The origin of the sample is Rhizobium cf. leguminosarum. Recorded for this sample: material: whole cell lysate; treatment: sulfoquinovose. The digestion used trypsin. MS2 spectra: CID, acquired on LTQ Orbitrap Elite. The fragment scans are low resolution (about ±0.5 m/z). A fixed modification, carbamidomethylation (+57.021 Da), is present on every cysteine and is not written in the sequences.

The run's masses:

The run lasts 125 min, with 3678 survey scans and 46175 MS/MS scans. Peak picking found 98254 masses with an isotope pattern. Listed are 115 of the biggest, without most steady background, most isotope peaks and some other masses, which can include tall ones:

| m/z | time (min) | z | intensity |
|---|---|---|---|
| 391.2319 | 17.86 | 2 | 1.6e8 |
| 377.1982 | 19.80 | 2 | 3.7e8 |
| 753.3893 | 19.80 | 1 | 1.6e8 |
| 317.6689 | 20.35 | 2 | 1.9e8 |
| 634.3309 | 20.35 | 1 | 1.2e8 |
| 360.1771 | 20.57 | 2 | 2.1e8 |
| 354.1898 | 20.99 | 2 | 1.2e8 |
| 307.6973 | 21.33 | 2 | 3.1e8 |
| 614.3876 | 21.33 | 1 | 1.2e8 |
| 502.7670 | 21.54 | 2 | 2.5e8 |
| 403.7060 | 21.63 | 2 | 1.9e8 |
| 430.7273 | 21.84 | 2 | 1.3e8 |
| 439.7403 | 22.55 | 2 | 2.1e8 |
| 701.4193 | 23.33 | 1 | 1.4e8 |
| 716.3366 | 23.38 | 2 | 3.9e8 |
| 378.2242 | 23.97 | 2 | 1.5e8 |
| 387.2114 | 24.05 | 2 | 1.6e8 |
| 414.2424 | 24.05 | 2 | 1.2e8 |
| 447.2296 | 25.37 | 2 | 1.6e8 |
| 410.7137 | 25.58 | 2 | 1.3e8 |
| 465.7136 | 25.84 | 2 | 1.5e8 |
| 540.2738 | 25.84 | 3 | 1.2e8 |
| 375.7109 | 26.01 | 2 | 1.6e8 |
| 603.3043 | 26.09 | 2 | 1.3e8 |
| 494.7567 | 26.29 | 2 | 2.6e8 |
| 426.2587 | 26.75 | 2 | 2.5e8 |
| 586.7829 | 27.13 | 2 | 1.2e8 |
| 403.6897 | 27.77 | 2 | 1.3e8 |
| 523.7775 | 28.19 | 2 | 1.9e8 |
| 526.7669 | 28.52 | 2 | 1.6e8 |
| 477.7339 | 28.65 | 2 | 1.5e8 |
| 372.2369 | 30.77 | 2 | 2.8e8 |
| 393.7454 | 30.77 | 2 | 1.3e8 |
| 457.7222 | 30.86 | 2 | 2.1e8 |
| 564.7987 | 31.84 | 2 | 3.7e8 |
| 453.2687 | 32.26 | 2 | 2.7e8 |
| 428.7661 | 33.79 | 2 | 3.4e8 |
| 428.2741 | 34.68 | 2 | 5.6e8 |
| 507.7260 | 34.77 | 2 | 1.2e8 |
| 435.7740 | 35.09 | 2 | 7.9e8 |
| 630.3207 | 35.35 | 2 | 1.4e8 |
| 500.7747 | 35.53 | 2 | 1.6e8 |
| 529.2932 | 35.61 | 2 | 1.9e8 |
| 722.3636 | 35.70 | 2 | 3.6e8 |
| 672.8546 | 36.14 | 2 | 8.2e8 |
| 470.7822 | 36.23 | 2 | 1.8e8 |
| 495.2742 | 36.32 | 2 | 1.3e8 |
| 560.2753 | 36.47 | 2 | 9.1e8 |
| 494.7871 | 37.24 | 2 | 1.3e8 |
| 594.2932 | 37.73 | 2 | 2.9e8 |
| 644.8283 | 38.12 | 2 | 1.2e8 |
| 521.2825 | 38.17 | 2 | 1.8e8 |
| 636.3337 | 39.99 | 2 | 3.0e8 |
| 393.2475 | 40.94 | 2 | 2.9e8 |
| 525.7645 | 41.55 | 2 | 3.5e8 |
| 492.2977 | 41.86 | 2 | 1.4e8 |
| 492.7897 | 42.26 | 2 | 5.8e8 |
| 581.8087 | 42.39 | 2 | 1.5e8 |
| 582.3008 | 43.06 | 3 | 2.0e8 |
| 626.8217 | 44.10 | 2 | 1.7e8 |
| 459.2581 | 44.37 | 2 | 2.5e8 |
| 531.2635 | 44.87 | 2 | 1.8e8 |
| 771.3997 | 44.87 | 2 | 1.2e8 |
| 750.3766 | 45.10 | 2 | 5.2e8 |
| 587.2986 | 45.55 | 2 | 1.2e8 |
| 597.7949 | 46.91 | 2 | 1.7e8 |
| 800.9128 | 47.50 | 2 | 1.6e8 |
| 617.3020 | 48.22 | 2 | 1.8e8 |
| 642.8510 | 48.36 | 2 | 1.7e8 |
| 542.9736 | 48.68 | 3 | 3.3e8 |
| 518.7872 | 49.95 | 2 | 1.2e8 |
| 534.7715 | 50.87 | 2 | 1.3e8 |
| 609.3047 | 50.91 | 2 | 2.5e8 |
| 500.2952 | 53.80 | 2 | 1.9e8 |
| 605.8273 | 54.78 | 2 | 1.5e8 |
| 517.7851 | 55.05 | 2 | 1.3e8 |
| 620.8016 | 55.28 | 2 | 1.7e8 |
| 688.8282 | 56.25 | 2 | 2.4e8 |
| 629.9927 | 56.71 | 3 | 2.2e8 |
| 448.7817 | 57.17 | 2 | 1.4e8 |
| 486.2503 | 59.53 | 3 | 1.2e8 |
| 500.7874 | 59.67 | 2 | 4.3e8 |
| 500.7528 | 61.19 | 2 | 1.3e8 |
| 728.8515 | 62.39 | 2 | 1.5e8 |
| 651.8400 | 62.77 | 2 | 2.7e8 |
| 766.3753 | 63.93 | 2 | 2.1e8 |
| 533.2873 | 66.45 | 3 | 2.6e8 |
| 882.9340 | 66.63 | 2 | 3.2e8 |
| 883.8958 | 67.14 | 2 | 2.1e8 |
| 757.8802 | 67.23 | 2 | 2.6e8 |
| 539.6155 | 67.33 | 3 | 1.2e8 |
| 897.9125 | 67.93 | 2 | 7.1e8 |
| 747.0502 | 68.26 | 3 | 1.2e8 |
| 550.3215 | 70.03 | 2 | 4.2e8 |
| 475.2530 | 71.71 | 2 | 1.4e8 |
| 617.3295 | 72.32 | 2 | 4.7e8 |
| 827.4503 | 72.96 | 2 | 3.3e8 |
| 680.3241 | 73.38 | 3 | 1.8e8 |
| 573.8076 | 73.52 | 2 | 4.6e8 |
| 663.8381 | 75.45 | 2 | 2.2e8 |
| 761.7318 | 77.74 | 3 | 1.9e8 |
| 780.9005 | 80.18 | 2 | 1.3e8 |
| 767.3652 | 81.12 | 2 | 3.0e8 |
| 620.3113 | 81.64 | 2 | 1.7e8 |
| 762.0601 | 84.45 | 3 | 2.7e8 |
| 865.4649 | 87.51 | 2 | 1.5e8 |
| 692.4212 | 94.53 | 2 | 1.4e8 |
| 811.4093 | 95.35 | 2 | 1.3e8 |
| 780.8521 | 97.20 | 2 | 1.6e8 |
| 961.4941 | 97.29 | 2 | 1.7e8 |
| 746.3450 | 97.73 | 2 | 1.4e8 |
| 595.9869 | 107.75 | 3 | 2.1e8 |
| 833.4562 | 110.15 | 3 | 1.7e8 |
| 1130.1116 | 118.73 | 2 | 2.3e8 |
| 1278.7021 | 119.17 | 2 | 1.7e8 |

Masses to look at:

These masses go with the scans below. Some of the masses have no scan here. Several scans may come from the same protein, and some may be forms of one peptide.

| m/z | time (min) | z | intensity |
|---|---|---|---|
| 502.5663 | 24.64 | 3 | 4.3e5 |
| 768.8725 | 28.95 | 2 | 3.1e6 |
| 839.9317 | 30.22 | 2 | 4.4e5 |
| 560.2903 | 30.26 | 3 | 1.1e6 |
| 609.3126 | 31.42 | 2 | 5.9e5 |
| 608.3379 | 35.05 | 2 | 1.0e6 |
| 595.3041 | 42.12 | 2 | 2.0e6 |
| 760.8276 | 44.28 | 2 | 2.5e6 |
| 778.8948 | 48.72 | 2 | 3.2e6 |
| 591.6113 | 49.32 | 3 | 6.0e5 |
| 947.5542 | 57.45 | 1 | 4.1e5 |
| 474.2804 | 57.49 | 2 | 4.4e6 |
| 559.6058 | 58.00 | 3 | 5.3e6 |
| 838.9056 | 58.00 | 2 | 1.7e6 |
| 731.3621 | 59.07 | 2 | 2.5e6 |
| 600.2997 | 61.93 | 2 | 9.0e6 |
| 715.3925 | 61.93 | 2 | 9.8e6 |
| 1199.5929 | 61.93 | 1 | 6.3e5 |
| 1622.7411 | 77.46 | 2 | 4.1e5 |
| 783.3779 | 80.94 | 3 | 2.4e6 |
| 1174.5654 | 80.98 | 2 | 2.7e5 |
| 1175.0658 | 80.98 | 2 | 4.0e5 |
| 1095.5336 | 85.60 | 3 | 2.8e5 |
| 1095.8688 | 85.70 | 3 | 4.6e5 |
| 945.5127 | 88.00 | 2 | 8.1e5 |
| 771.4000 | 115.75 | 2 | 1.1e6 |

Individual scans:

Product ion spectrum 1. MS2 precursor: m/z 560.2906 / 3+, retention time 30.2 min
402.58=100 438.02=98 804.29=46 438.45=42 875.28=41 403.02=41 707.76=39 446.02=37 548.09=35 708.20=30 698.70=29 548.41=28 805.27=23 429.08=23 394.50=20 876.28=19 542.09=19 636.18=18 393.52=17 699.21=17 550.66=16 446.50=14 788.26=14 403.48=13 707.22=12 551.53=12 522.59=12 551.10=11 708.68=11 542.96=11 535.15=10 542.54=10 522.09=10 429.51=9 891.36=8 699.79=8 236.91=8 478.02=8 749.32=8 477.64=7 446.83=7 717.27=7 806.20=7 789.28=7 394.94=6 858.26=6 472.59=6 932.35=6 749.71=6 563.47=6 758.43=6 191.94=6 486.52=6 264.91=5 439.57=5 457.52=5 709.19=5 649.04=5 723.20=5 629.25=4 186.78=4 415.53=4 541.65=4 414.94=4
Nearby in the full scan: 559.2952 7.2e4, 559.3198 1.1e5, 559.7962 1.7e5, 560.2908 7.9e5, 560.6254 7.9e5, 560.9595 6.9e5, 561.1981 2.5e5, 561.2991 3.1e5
Ion assignments:
* 236.91 = a2
* 264.91 = b2
* 394.50 = b8++
* 402.58 = y8++
* 429.08 = b9-H2O++
* 438.02 = b9++
* 446.02 = y9++
* 477.64 = b10-H2O++
* 522.59 = b11++
* 535.15 = y5
* 629.25 = b6-NH3
* 636.18 = y6
* 698.70 = y15-H2O++
* 707.22 = y7
* 707.76 = y15++
* 717.27 = b7
* 723.20 = b15++
* 788.26 = b8
* 789.28 = b8 13C
* 804.29 = y8
* 805.27 = y8 13C
* 858.26 = b9-NH3
* 875.28 = b9
* 876.28 = b9 13C
* 891.36 = y9
Peptide matches:
- YTGRPAAASPATGLMSK - 0.99

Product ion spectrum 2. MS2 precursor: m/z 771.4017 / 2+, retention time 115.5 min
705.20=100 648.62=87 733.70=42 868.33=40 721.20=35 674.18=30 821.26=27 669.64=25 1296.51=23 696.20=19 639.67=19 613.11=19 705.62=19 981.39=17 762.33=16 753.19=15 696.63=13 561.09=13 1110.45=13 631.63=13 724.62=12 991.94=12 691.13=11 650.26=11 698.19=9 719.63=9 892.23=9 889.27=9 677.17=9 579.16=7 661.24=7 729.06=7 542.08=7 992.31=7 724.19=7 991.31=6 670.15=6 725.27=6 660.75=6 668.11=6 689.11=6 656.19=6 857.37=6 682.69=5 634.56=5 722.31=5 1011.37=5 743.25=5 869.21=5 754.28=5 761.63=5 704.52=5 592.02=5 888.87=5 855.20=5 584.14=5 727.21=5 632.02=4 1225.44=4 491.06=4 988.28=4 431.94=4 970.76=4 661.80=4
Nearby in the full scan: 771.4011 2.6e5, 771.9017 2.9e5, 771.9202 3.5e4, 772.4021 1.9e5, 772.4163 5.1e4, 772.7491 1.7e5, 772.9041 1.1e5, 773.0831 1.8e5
Ion assignments:
* 431.94 = y5
* 561.09 = y6
* 579.16 = b5
* 648.62 = b12++
* 650.26 = b6
* 656.19 = y7-H2O
* 674.18 = y7
* 705.20 = b13++
* 721.20 = b7
* 722.31 = b7 13C
* 733.70 = b14++
* 762.33 = precursor-H2O++
* 821.26 = y8
* 868.33 = b8
* 869.21 = b8 13C
* 892.23 = y9
* 981.39 = b9
* 1110.45 = b10
* 1225.44 = b11
* 1296.51 = b12
Peptide matches:
- HLSQLAAFLEDALGG - 0.99

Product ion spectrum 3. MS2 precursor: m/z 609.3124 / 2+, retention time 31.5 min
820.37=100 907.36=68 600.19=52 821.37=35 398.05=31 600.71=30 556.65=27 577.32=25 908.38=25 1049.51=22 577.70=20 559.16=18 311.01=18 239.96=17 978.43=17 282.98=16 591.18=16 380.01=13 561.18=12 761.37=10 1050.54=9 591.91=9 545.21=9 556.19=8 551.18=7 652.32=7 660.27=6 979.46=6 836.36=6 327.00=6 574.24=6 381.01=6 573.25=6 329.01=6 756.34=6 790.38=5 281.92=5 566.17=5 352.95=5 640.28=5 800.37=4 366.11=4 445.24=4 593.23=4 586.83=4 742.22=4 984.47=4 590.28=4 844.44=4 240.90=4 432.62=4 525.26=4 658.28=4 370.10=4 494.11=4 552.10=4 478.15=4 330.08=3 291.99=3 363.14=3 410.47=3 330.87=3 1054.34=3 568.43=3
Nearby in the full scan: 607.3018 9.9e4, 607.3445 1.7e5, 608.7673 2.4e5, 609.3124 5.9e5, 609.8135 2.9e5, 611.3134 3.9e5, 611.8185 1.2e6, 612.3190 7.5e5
Ion assignments:
* 239.96 = b3
* 282.98 = a4
* 311.01 = b4
* 363.14 = y3-H2O
* 370.10 = a5
* 380.01 = b5-H2O
* 398.05 = b5
* 494.11 = y4
* 551.18 = y5
* 561.18 = y12++
* 566.17 = b7
* 600.19 = precursor-H2O++
* 652.32 = y6
* 820.37 = y8
* 821.37 = y8 13C
* 907.36 = y9
* 908.38 = y9 13C
* 978.43 = y10
* 979.46 = y10 13C
* 984.47 = b11
* 1049.51 = y11
* 1050.54 = y11 13C
Peptide matches:
- PAAASPATGLM[Oxidation]SK - 0.99

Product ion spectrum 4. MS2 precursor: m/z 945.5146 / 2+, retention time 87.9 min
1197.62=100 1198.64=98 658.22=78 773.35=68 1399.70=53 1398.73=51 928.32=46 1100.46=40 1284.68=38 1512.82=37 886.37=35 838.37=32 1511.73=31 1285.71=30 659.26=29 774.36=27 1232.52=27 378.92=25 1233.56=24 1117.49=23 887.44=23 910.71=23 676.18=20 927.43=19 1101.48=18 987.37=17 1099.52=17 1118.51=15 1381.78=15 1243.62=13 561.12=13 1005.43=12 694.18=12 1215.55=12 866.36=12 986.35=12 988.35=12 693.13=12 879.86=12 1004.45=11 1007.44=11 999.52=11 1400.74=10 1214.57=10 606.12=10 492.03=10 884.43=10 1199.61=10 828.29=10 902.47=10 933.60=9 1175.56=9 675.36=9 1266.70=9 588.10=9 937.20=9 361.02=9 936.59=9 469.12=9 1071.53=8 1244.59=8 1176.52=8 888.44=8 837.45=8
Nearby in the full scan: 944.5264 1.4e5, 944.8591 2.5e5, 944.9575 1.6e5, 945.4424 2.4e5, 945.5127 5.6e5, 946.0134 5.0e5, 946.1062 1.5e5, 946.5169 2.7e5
Ion assignments:
* 361.02 = b3-H2O
* 492.03 = b4
* 588.10 = b5-H2O
* 606.12 = b5
* 658.22 = y6
* 659.26 = y6 13C
* 676.18 = b6-NH3
* 693.13 = b6
* 773.35 = y7
* 774.36 = y7 13C
* 838.37 = y15++
* 886.37 = y8
* 887.44 = y8 13C
* 936.59 = precursor-H2O++
* 986.35 = b9-H2O
* 987.37 = b9-NH3
* 988.35 = b9-NH3 13C
* 999.52 = y9
* 1004.45 = b9
* 1099.52 = b10-H2O
* 1100.46 = y10
* 1101.48 = y10 13C
* 1117.49 = b10
* 1118.51 = b10 13C
* 1197.62 = y11
* 1214.57 = b11-H2O
* 1215.55 = b11-NH3
* 1232.52 = b11
* 1233.56 = b11 13C
* 1284.68 = y12
* 1285.71 = y12 13C
* 1398.73 = y13
* 1511.73 = y14
Peptide matches:
- NTYINSPTLLDPSLTLK - 0.99

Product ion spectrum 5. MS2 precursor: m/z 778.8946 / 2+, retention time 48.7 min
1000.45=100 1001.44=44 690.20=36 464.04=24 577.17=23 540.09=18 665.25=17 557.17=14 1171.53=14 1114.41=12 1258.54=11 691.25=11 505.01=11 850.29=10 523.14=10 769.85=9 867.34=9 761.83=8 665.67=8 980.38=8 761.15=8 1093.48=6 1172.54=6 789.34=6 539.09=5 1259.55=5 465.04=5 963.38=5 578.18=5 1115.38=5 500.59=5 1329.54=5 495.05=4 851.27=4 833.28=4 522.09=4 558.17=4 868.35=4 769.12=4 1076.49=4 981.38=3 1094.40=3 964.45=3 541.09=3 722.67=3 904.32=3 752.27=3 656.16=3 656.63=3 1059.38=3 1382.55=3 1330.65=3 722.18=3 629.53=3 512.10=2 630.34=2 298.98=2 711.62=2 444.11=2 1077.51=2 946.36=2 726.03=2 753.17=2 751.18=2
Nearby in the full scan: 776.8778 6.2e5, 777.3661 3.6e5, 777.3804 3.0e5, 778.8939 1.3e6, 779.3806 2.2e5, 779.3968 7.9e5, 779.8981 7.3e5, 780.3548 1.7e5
Ion assignments:
* 298.98 = b3
* 464.04 = y3
* 465.04 = y3 13C
* 539.09 = b6-H2O
* 540.09 = b6-NH3
* 541.09 = b6-NH3 13C
* 557.17 = b6
* 558.17 = b6 13C
* 577.17 = y4
* 578.18 = y4 13C
* 665.25 = y12++
* 690.20 = y5
* 691.25 = y5 13C
* 751.18 = b8-NH3
* 769.85 = precursor-H2O++
* 789.34 = y6
* 850.29 = b9-NH3
* 851.27 = b9-NH3 13C
* 867.34 = b9
* 868.35 = b9 13C
* 963.38 = b10-NH3
* 964.45 = b10-NH3 13C
* 980.38 = b10
* 981.38 = b10 13C
* 1000.45 = y8
* 1001.44 = y8 13C
* 1076.49 = b11-NH3
* 1077.51 = b11-NH3 13C
* 1093.48 = b11
* 1094.40 = b11 13C
* 1114.41 = y9
* 1115.38 = y9 13C
* 1171.53 = y10
* 1172.54 = y10 13C
* 1258.54 = y11
* 1259.55 = y11 13C
* 1329.54 = y12
* 1330.65 = y12 13C
* 1382.55 = b13
Peptide matches:
- LNASGNPNVLLCER - 0.99

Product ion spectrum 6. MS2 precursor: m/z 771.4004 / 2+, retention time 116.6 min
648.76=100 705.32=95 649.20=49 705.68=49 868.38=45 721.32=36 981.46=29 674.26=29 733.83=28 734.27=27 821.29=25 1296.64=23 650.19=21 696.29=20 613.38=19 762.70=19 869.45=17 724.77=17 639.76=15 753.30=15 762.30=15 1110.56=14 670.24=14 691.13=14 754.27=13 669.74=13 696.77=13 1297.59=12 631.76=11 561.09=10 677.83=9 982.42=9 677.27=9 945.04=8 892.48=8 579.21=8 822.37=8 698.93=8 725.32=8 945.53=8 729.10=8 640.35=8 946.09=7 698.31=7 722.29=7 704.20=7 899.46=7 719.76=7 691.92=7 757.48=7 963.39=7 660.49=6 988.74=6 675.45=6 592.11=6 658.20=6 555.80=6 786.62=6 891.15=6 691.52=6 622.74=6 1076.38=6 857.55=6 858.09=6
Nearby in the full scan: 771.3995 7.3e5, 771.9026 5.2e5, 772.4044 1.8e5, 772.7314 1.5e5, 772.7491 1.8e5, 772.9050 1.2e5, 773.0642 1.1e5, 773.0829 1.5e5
Same precursor as scan 2. The peaks in common include scan 2's b12, b12++, b13++, b14++, y6, y7, y8 and y9.
Ion assignments:
* 561.09 = y6
* 579.21 = b5
* 613.38 = b11++
* 648.76 = b12++
* 674.26 = y7
* 675.45 = y7 13C
* 704.20 = b7-NH3
* 705.32 = b13++
* 721.32 = b7
* 722.29 = b7 13C
* 733.83 = b14++
* 762.30 = precursor-H2O++
* 821.29 = y8
* 822.37 = y8 13C
* 868.38 = b8
* 869.45 = b8 13C
* 892.48 = y9
* 945.53 = y10-H2O
* 981.46 = b9
* 982.42 = b9 13C
* 1110.56 = b10
* 1296.64 = b12
* 1297.59 = b12 13C
Peptide matches:
- HLSQLAAFLEDALGG - 0.99

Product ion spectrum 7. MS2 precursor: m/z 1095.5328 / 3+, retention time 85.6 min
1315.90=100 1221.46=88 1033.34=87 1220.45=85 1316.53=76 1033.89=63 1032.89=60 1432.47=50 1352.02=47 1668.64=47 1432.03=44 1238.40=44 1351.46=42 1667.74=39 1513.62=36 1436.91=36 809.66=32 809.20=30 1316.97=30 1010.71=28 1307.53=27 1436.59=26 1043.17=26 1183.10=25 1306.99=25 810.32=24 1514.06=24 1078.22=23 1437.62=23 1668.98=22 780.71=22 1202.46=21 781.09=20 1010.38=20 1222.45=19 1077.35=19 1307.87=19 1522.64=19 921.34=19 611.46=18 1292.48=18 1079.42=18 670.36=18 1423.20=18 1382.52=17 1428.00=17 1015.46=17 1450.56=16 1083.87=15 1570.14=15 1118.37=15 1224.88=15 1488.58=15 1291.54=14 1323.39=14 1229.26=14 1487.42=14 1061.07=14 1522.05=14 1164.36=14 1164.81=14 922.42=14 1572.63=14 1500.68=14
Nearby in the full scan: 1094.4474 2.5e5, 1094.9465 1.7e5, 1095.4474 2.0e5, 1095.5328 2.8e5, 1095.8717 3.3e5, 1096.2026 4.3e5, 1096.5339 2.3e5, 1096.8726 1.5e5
Ion assignments:
* 809.66 = y15++
* 921.34 = y8
* 922.42 = y8 13C
* 1015.46 = y29+++
* 1033.34 = b21++
* 1164.36 = y21++
* 1220.45 = y11
* 1291.54 = y12
* 1315.90 = y24++
* 1316.53 = b27++
* 1351.46 = y25++
* 1382.52 = b28++
* 1432.03 = b29++
* 1436.59 = y27++
* 1513.62 = b30++
* 1522.64 = y29++
* 1570.14 = b31++
* 1667.74 = b17
* 1668.64 = b17 13C
Peptide matches:
- AAVATGIAGVFVETHQDPDNAPSDGPNMVYLK - 0.90

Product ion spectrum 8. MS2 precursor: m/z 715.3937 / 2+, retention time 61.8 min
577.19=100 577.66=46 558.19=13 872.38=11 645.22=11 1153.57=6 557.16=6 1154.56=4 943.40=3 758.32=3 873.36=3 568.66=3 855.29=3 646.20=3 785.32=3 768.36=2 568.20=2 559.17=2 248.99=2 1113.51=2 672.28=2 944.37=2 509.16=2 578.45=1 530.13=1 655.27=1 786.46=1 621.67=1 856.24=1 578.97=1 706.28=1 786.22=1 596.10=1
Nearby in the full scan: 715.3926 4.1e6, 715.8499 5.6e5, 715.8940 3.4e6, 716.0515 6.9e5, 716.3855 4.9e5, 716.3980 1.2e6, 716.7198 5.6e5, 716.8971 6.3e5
Ion assignments:
* 248.99 = a2
* 558.19 = y5 or b5
* 568.20 = y11-H2O++
* 577.19 = y11++
* 645.22 = y6
* 646.20 = y6 13C
* 655.27 = b6-NH3
* 672.28 = b6
* 758.32 = y7
* 768.36 = b7-NH3
* 785.32 = b7
* 786.22 = b7 13C
* 872.38 = y8 or b8
* 943.40 = y9
* 944.37 = y9 13C
* 1153.57 = y11
* 1154.56 = y11 13C
Peptide matches:
- YIPLANLSPTQGR - 0.99

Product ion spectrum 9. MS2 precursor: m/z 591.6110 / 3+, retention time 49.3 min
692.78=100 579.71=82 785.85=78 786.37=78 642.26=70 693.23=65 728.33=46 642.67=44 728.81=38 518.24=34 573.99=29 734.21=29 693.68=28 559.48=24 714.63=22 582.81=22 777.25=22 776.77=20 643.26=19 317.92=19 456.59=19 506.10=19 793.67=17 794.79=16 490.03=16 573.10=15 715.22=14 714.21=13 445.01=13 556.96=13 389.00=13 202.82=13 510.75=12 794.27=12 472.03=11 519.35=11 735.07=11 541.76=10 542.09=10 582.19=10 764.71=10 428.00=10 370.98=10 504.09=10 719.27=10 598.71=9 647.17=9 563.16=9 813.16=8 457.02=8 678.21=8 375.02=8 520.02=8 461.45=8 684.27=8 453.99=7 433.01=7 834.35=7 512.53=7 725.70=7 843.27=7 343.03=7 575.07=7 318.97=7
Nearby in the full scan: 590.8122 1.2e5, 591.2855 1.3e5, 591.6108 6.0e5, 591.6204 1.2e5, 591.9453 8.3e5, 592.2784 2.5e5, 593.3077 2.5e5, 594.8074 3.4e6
Ion assignments:
* 202.82 = b2
* 317.92 = b3
* 370.98 = b4-H2O
* 389.00 = b4
* 456.59 = y8++
* 472.03 = b5-H2O
* 490.03 = b5
* 506.10 = y4
* 541.76 = y10++
* 598.71 = y11++
* 642.26 = y12++
* 692.78 = y13++
* 728.33 = y14++
* 734.21 = b15++
* 785.85 = y15++
* 834.35 = y16-H2O++
Peptide matches:
- SDDATSNAVGVIHAEMR - 0.99

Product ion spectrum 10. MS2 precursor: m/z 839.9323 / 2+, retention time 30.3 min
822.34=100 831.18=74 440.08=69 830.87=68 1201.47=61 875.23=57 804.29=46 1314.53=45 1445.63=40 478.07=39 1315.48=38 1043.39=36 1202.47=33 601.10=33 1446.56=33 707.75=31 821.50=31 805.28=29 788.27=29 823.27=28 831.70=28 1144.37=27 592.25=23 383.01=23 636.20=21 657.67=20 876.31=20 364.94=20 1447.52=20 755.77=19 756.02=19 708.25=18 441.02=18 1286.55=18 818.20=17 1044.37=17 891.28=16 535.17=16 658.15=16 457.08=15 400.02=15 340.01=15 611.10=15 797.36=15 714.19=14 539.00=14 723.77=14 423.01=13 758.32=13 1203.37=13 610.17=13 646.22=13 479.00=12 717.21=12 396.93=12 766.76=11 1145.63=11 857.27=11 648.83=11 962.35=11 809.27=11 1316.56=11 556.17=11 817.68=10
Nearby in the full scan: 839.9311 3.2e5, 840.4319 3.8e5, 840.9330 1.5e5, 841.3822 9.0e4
Same neutral mass as scan 1, in a different charge state and at about the same time. Shared peaks include that scan's b7, b8, b9, y5, y6, y8, y9 and y15++.
Ion assignments:
* 364.94 = y3
* 478.07 = b4 or y4
* 535.17 = y5
* 601.10 = y13++ or b13++
* 636.20 = y6
* 646.22 = b6
* 657.67 = b14++
* 707.75 = y15++
* 717.21 = b7
* 766.76 = b16++
* 788.27 = b8
* 804.29 = y8
* 805.28 = y8 13C
* 831.18 = precursor-H2O++
* 857.27 = b9-H2O
* 875.23 = b9
* 876.31 = b9 13C
* 891.28 = y9
* 962.35 = y10
* 1043.39 = b11
* 1044.37 = b11 13C
* 1144.37 = b12
* 1201.47 = y13
* 1202.47 = y13 13C
* 1286.55 = a14
* 1314.53 = b14
* 1315.48 = b14 13C
* 1445.63 = b15
* 1446.56 = b15 13C
Peptide matches:
- YTGRPAAASPATGLMSK - 0.99

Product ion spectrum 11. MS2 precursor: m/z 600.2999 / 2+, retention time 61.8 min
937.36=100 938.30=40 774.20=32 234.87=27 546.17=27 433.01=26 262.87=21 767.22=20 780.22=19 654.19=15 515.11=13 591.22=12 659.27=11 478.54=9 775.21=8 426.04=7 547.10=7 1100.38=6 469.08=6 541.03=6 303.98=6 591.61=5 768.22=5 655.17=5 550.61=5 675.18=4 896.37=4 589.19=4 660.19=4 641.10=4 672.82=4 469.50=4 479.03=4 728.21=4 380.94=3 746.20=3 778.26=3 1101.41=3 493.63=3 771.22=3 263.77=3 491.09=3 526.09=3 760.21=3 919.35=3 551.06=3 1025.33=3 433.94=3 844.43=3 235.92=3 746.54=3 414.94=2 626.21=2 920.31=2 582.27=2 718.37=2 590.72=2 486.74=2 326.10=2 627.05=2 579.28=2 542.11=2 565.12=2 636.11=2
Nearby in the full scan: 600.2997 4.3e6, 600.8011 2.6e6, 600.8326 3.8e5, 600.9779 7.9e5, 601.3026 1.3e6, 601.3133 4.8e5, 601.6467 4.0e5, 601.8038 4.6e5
Ion assignments:
* 234.87 = a2
* 262.87 = b2
* 303.98 = y2
* 414.94 = y3-H2O
* 426.04 = b3
* 433.01 = y3
* 433.94 = y3 13C
* 469.08 = y7++
* 541.03 = b4
* 542.11 = b4 13C
* 546.17 = y4
* 547.10 = y4 13C
* 550.61 = y8++
* 591.22 = precursor-H2O++
* 626.21 = a5
* 636.11 = b5-H2O
* 654.19 = b5
* 655.17 = b5 13C
* 659.27 = y5
* 660.19 = y5 13C
* 767.22 = b6
* 768.22 = b6 13C
* 774.20 = y6
* 775.21 = y6 13C
* 896.37 = b7
* 919.35 = y7-H2O
* 937.36 = y7
* 938.30 = y7 13C
* 1025.33 = b8
* 1100.38 = y8
* 1101.41 = y8 13C
Peptide matches:
- VYYDLLEER - 0.99

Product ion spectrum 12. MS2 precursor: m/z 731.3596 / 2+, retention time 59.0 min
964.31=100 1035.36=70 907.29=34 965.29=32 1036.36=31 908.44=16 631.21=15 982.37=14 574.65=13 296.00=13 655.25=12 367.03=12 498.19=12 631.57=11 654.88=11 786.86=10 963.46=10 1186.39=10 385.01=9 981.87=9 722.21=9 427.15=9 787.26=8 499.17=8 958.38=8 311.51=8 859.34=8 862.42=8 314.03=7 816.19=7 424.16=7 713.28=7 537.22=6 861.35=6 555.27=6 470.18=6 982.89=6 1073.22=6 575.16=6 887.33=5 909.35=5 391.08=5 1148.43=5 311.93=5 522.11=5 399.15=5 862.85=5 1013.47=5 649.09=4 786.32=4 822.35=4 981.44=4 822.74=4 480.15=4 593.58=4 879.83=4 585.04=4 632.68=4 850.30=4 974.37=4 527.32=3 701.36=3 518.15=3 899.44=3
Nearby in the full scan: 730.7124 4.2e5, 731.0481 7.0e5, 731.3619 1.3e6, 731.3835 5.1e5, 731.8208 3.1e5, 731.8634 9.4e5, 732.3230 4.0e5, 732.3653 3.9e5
Ion assignments:
* 296.00 = b3-H2O
* 314.03 = b3
* 391.08 = y3
* 399.15 = a4
* 427.15 = b4
* 470.18 = a5
* 480.15 = b5-H2O
* 498.19 = b5
* 518.15 = y9++
* 522.11 = y4
* 527.32 = a6
* 537.22 = b6-H2O
* 555.27 = b6
* 574.65 = y10++
* 631.21 = y11++
* 722.21 = precursor-H2O++
* 907.29 = y7
* 908.44 = y7 13C
* 964.31 = y8
* 965.29 = y8 13C
* 1035.36 = y9
* 1036.36 = y9 13C
* 1148.43 = y10
Peptide matches:
- LSLIAGPCQMESR - 0.99

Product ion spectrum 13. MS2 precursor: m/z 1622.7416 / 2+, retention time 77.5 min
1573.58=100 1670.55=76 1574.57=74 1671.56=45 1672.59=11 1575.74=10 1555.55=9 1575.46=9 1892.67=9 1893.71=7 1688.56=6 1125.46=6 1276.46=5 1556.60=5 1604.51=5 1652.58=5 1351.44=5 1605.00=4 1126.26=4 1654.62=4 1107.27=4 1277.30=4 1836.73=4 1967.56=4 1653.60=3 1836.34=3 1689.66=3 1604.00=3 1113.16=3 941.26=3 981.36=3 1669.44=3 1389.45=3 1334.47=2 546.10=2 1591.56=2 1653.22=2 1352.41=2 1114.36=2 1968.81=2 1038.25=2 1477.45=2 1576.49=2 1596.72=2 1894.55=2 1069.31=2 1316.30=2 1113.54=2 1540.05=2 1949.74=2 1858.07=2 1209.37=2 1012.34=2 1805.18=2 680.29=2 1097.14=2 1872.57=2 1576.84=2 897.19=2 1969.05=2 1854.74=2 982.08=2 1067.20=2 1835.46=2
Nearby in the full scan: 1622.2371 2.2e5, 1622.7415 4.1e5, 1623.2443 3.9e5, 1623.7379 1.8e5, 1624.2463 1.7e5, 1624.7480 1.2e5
Ion assignments: none made
Peptide matches: no confident match

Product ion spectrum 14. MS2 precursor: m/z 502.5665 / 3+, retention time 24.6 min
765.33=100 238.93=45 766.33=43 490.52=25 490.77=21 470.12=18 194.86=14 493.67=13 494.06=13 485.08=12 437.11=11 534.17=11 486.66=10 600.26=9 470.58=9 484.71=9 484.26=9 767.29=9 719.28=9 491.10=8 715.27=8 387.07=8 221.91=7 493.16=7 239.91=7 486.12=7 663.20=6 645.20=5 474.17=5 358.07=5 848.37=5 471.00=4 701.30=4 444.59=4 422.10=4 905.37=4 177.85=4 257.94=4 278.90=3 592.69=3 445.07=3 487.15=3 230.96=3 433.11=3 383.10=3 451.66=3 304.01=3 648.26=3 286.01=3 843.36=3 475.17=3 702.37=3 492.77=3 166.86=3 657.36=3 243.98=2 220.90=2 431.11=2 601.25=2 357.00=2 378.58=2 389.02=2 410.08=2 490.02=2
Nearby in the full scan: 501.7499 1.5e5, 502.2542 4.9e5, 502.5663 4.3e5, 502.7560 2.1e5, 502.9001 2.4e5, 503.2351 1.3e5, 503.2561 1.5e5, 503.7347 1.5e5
Ion assignments:
* 304.01 = y2
* 358.07 = b6++
* 433.11 = y3
* 437.11 = b4
* 486.66 = b8++
* 534.17 = y4
* 600.26 = b5
* 601.25 = b5 13C
* 645.20 = y5-H2O
* 663.20 = y5
* 715.27 = b6
* 843.36 = b7
Peptide matches:
- HSVLYDQETEER - 0.90

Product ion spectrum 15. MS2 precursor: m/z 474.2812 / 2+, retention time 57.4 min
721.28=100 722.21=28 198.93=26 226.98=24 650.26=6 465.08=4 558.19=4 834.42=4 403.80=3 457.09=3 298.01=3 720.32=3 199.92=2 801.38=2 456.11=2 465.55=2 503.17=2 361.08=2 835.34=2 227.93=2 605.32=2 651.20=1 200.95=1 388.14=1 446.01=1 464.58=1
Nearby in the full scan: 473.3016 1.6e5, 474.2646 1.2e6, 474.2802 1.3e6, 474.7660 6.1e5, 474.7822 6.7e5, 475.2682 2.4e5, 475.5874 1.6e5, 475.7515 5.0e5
Ion assignments:
* 198.93 = a2
* 226.98 = b2
* 298.01 = b3
* 465.08 = precursor-H2O++
* 650.26 = y6
* 651.20 = y6 13C
* 721.28 = y7
* 722.21 = y7 13C
* 801.38 = b8
* 834.42 = y8
* 835.34 = y8 13C
Peptide matches:
- LLAFDAVAK - 0.99

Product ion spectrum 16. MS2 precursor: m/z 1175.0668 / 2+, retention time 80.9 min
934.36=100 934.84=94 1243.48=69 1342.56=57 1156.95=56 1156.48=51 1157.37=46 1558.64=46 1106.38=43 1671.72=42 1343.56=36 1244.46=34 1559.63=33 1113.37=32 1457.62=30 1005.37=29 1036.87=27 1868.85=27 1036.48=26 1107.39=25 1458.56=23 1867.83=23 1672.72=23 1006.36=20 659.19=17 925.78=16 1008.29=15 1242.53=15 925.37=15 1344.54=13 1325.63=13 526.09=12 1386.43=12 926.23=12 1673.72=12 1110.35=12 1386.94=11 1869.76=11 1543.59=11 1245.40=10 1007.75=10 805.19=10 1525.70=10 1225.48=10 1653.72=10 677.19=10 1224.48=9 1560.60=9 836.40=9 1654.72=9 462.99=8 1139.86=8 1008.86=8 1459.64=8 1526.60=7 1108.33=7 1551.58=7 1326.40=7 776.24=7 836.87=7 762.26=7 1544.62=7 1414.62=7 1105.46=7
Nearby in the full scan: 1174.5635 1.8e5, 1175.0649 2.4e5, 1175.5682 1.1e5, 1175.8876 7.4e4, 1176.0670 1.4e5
Ion assignments:
* 462.99 = b4-H2O
* 659.19 = b6-H2O or y6-H2O
* 677.19 = y6 or b6
* 762.26 = a7
* 805.19 = y7
* 836.40 = y15++ or b15++
* 925.37 = y17-H2O++
* 934.36 = y8
* 934.84 = y17++
* 1005.37 = y9
* 1006.36 = b9
* 1036.48 = y19++
* 1105.46 = b10
* 1106.38 = y10
* 1107.39 = y10 13C
* 1224.48 = b11-H2O
* 1225.48 = y11-H2O
* 1242.53 = b11
* 1243.48 = y11
* 1244.46 = y11 13C
* 1325.63 = b12-H2O or y12-NH3
* 1342.56 = y12
* 1414.62 = b13
* 1457.62 = y13
* 1458.56 = y13 13C
* 1525.70 = b14-H2O
* 1526.60 = b14-H2O 13C
* 1543.59 = b14
* 1544.62 = b14 13C
* 1558.64 = y14
* 1559.63 = y14 13C
* 1653.72 = b15-H2O or y15-H2O
* 1671.72 = y15
* 1672.72 = y15 13C
* 1867.83 = y17
* 1868.85 = y17 13C
Peptide matches:
- EFGFPVLTDVHTAEQCAEVAK as its M+1 isotope - 0.99

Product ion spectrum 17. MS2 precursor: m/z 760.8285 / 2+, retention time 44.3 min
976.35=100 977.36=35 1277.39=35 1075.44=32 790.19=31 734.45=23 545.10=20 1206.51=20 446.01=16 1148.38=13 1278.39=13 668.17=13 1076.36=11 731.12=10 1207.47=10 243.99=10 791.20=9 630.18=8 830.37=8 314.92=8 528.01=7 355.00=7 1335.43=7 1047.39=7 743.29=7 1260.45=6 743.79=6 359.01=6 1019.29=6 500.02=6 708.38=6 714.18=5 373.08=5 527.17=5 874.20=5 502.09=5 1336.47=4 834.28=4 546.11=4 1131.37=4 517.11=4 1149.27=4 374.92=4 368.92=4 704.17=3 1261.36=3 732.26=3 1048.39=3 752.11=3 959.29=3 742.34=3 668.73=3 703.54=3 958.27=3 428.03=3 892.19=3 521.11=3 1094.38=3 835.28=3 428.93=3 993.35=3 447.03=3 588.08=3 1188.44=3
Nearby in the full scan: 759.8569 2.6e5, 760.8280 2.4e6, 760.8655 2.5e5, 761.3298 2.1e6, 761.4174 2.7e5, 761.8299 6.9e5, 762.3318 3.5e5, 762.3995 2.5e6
Ion assignments:
* 243.99 = y2
* 314.92 = b3
* 355.00 = y3-H2O
* 373.08 = y3
* 428.03 = b4-H2O
* 446.01 = b4
* 447.03 = b4 13C
* 502.09 = y4
* 517.11 = a5
* 527.17 = b5-H2O
* 528.01 = b5-NH3
* 545.10 = b5
* 546.11 = b5 13C
* 630.18 = y5
* 668.17 = y10++
* 714.18 = b6-NH3
* 731.12 = b6
* 732.26 = b6 13C
* 790.19 = y6
* 791.20 = y6 13C
* 874.20 = b7-NH3
* 958.27 = y7-H2O
* 959.29 = y7-NH3
* 976.35 = y7
* 977.36 = y7 13C
* 1019.29 = b8
* 1075.44 = y8
* 1076.36 = y8 13C
* 1131.37 = b9-NH3
* 1148.38 = b9
* 1149.27 = b9 13C
* 1188.44 = y9-H2O
* 1206.51 = y9
* 1207.47 = y9 13C
* 1260.45 = b10-NH3
* 1261.36 = b10-NH3 13C
* 1277.39 = b10
* 1278.39 = b10 13C
* 1335.43 = y10
* 1336.47 = y10 13C
Peptide matches:
- NAEMVWCQEEPK - 0.99

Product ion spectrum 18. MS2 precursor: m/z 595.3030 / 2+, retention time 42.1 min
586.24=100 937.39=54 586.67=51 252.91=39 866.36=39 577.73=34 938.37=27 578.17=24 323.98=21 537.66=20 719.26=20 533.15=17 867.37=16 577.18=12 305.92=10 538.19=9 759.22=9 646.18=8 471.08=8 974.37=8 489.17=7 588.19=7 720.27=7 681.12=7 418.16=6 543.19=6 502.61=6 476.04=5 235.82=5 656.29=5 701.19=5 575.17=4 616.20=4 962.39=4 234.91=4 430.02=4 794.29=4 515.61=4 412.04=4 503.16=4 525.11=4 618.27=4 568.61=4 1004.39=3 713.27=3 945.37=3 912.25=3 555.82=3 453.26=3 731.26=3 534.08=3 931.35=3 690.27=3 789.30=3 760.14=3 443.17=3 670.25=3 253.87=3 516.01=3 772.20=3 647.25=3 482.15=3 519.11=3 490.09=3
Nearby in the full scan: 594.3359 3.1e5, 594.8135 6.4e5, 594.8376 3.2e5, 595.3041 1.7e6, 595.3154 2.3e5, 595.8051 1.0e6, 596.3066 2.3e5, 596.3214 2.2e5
Ion assignments:
* 234.91 = b2-H2O
* 252.91 = b2
* 305.92 = b3-H2O
* 323.98 = b3
* 418.16 = y4
* 443.17 = a4
* 471.08 = b4
* 489.17 = y5
* 490.09 = y5 13C
* 537.66 = y10++
* 586.24 = precursor-H2O++
* 588.19 = y6
* 701.19 = b6
* 719.26 = y7
* 720.27 = y7 13C
* 772.20 = b7
* 866.36 = y8
* 867.37 = y8 13C
* 912.25 = b9-H2O
* 937.39 = y9
* 938.37 = y9 13C
Peptide matches:
- DHAFMVAGTLK - 0.99

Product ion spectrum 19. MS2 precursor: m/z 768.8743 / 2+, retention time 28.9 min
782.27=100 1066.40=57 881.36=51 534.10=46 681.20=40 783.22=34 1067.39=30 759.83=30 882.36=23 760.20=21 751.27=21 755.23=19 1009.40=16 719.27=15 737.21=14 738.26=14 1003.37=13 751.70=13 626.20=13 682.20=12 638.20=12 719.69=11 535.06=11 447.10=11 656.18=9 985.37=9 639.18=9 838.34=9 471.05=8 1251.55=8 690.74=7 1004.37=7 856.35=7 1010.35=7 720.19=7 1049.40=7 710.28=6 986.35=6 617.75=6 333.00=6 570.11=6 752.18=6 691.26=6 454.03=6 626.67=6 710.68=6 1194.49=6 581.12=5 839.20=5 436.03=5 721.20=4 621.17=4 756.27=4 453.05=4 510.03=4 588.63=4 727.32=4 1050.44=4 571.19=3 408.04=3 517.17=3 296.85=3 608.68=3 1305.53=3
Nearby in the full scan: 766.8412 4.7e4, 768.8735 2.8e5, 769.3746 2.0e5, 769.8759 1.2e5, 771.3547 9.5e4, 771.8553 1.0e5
Ion assignments:
* 333.00 = y3
* 447.10 = y4
* 453.05 = b5-H2O
* 454.03 = b5-NH3
* 471.05 = b5
* 510.03 = b6-H2O
* 517.17 = y5-NH3
* 534.10 = y5
* 535.06 = y5 13C
* 626.20 = y12++
* 638.20 = b7-H2O
* 656.18 = b7
* 681.20 = y6
* 682.20 = y6 13C
* 690.74 = y13++
* 719.27 = y14++
* 727.32 = a8
* 737.21 = b8-H2O
* 755.23 = b8
* 756.27 = b8 13C
* 759.83 = precursor-H2O++
* 782.27 = y7
* 783.22 = y7 13C
* 838.34 = b9-H2O
* 856.35 = b9
* 881.36 = y8
* 882.36 = y8 13C
* 985.37 = b10-H2O
* 1003.37 = b10
* 1004.37 = b10 13C
* 1009.40 = y9
* 1010.35 = y9 13C
* 1049.40 = y10-NH3
* 1050.44 = y10-NH3 13C
* 1066.40 = y10
* 1067.39 = y10 13C
* 1194.49 = y11
* 1251.55 = y12
* 1305.53 = b13
Peptide matches:
- VGEGQGQVTFSNTGR - 0.99

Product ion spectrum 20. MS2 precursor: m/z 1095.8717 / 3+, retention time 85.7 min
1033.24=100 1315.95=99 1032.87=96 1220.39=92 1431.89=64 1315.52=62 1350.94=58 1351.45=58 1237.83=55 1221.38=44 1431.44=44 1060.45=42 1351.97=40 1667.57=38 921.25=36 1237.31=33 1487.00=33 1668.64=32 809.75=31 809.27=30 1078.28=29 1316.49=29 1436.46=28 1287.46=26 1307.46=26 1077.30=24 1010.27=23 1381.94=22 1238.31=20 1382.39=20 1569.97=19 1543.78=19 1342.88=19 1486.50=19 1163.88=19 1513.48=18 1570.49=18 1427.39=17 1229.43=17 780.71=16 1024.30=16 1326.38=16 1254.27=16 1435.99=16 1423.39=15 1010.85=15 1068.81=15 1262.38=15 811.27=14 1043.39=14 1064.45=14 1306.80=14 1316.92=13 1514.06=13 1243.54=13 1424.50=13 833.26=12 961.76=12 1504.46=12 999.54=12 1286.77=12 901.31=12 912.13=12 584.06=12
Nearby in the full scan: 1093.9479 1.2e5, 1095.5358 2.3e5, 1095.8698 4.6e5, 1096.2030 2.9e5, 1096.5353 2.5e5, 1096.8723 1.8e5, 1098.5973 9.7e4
Ion assignments:
* 584.06 = b7
* 809.27 = y15++
* 811.27 = b10
* 921.25 = y8
* 999.54 = y18++
* 1033.24 = b21++
* 1163.88 = y21++
* 1220.39 = y11
* 1221.38 = y11 13C
* 1237.83 = y22++
* 1286.77 = y23++
* 1287.46 = b14
* 1315.95 = y24++
* 1350.94 = y25++
* 1381.94 = b28++
* 1431.89 = b29++
* 1436.46 = y27++
* 1487.00 = y28++
* 1569.97 = b31++
* 1667.57 = b17
* 1668.64 = b17 13C
Peptide matches:
- AAVATGIAGVFVETHQDPDNAPSDGPNMVYLK as its M+1 isotope - 0.99

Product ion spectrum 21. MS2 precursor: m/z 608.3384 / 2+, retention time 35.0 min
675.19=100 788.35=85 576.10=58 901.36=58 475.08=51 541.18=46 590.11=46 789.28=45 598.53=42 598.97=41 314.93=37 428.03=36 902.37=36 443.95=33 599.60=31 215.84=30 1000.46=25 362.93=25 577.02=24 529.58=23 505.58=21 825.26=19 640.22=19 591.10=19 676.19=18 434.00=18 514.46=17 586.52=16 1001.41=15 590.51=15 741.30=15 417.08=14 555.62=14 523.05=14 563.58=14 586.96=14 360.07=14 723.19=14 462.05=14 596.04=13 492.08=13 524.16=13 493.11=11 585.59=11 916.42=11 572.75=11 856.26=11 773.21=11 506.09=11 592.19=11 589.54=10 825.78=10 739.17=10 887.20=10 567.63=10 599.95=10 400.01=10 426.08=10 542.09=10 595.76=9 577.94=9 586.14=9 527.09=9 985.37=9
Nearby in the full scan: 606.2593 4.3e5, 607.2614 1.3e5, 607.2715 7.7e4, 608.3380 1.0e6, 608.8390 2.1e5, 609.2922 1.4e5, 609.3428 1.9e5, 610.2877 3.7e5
Ion assignments:
* 215.84 = b2
* 314.93 = b3
* 360.07 = y3
* 428.03 = b4
* 475.08 = y4
* 541.18 = b5
* 542.09 = b5 13C
* 576.10 = y5
* 577.02 = y5 13C
* 598.97 = precursor-H2O++
* 640.22 = b6
* 675.19 = y6
* 676.19 = y6 13C
* 741.30 = b7
* 788.35 = y7
* 789.28 = y7 13C
* 856.26 = b8
* 901.36 = y8
* 902.37 = y8 13C
* 1000.46 = y9
* 1001.41 = y9 13C
Peptide matches:
- SQVIIVTDQGR - 0.99

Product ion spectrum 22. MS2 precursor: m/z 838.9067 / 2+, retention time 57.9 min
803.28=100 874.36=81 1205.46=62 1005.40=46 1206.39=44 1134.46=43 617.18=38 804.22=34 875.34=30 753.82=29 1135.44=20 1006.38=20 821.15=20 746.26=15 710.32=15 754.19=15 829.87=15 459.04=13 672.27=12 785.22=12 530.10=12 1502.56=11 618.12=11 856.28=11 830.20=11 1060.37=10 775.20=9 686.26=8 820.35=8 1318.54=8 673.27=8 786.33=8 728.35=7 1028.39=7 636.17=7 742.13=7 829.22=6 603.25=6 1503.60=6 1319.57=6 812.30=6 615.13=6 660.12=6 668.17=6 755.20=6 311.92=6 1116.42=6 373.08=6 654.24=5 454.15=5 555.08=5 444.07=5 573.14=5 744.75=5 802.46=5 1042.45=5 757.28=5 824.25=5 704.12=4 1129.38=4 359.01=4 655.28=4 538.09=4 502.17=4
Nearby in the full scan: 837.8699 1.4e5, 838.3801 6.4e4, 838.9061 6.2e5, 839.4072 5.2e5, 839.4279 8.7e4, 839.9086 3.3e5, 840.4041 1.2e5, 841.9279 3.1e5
Ion assignments:
* 359.01 = b4
* 454.15 = b5-H2O
* 459.04 = y3
* 530.10 = y4
* 603.25 = y11++
* 617.18 = y5
* 618.12 = y5 13C
* 654.24 = b7-H2O
* 672.27 = b7
* 710.32 = y13++
* 728.35 = y6-H2O
* 744.75 = y14-H2O++
* 746.26 = y6
* 753.82 = y14++
* 785.22 = b8-H2O or y7-H2O
* 803.28 = y7 or b8
* 829.87 = precursor-H2O++
* 856.28 = y8-H2O or b9-H2O
* 874.36 = y8
* 875.34 = y8 13C
* 1005.40 = y9
* 1006.38 = y9 13C
* 1042.45 = b11-H2O
* 1060.37 = b11
* 1116.42 = y10-H2O
* 1129.38 = b12-H2O
* 1134.46 = y10
* 1135.44 = y10 13C
* 1205.46 = y11
* 1206.39 = y11 13C
* 1318.54 = y12
* 1319.57 = y12 13C
* 1502.56 = b15
* 1503.60 = b15 13C
Peptide matches:
- AVSTLAEMAGESAFHR - 0.99

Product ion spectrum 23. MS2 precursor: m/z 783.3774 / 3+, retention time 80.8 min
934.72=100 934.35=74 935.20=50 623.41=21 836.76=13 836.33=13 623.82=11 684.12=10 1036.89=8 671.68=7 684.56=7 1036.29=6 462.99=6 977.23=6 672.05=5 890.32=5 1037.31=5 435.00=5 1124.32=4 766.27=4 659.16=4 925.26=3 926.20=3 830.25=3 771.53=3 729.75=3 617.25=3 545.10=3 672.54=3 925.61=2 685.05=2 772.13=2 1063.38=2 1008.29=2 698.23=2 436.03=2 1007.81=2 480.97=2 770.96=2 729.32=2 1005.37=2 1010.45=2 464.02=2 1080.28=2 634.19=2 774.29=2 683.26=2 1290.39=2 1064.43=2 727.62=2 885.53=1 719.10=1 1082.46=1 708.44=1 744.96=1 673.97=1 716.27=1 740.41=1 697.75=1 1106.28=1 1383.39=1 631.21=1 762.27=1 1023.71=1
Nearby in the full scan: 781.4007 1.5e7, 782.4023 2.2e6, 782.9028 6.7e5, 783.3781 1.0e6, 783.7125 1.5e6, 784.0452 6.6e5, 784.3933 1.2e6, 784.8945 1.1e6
Ion assignments:
* 623.41 = y17+++
* 672.05 = y12++
* 836.33 = y15++ or b15++
* 925.61 = y17-H2O++
* 934.35 = y8
* 934.72 = y17++
* 1036.89 = y19++
Peptide matches:
- EFGFPVLTDVHTAEQCAEVAK - 0.99

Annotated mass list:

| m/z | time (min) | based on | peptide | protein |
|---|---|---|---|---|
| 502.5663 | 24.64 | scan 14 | HSVLYDQETEER | 2-oxoglutarate dehydrogenase E1 component (A0A7Y2W773) |
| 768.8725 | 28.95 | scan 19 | VGEGQGQVTFSNTGR | kdsA |
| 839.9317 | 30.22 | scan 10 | YTGRPAAASPATGLMSK | 2-oxoglutarate dehydrogenase E1 component (A0A7Y2W773) |
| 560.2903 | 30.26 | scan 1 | YTGRPAAASPATGLMSK | 2-oxoglutarate dehydrogenase E1 component (A0A7Y2W773) |
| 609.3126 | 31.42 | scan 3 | PAAASPATGLM[Oxidation]SK | 2-oxoglutarate dehydrogenase E1 component (A0A7Y2W773) |
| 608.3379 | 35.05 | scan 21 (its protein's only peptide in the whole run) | SQVIIVTDQGR | GNAT family N-acetyltransferase (A0ABD7PT58) (rests on one peptide) |
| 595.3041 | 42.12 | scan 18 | DHAFMVAGTLK | kdsA |
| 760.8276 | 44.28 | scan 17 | NAEMVWCQEEPK | 2-oxoglutarate dehydrogenase E1 component (A0A7Y2W773) |
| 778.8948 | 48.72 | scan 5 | LNASGNPNVLLCER | kdsA |
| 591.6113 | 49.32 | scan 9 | SDDATSNAVGVIHAEMR | trmFO |
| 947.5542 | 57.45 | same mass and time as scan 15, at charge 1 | LLAFDAVAK | kdsA |
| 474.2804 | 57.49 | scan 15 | LLAFDAVAK | kdsA |
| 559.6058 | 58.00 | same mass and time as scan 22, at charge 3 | AVSTLAEMAGESAFHR | 2-oxoglutarate dehydrogenase E1 component (A0A7Y2W773) |
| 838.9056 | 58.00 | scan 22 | AVSTLAEMAGESAFHR | 2-oxoglutarate dehydrogenase E1 component (A0A7Y2W773) |
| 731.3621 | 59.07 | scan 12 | LSLIAGPCQMESR | kdsA |
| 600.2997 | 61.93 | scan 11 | VYYDLLEER | 2-oxoglutarate dehydrogenase E1 component (A0A7Y2W773) |
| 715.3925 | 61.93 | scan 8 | YIPLANLSPTQGR | 2-oxoglutarate dehydrogenase E1 component (A0A7Y2W773) |
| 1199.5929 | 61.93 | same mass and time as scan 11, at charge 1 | VYYDLLEER | 2-oxoglutarate dehydrogenase E1 component (A0A7Y2W773) |
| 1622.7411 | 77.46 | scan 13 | not assigned | - |
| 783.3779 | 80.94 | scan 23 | EFGFPVLTDVHTAEQCAEVAK | kdsA |
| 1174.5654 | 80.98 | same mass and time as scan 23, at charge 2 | EFGFPVLTDVHTAEQCAEVAK | kdsA |
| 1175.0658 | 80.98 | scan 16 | EFGFPVLTDVHTAEQCAEVAK as its M+1 isotope | kdsA |
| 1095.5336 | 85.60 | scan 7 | AAVATGIAGVFVETHQDPDNAPSDGPNMVYLK | kdsA |
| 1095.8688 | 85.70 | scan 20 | AAVATGIAGVFVETHQDPDNAPSDGPNMVYLK as its M+1 isotope | kdsA |
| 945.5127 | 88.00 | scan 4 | NTYINSPTLLDPSLTLK | trmFO |
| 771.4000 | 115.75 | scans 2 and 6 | HLSQLAAFLEDALGG | 2-oxoglutarate dehydrogenase E1 component (A0A7Y2W773) |

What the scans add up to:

- Scans 1, 2, 3, 6, 8, 10, 11, 14, 17 and 22: 8 peptides of 2-oxoglutarate dehydrogenase E1 component (HLI17_23075, A0A7Y2W773, Rhizobium laguerreae). These scans cover residues 676-700, 836-851, 883-891, 924-935 and 963-994 of its 994 residues.
- Scans 4 and 9: 2 peptides of Methylenetetrahydrofolate--tRNA-(uracil-5-)-methyltransferase TrmFO (trmFO, A0A154IAE0, Rhizobium leguminosarum). These scans cover residues 63-79 and 327-343 of its 477 residues.
- Scans 5, 7, 12, 15, 16, 18, 19, 20 and 23: 7 peptides of 2-dehydro-3-deoxyphosphooctonate aldolase (kdsA, A0A7Y2W579, Rhizobium laguerreae). These scans cover residues 11-49, 94-114, 162-175, 232-263 and 272-280 of its 281 residues.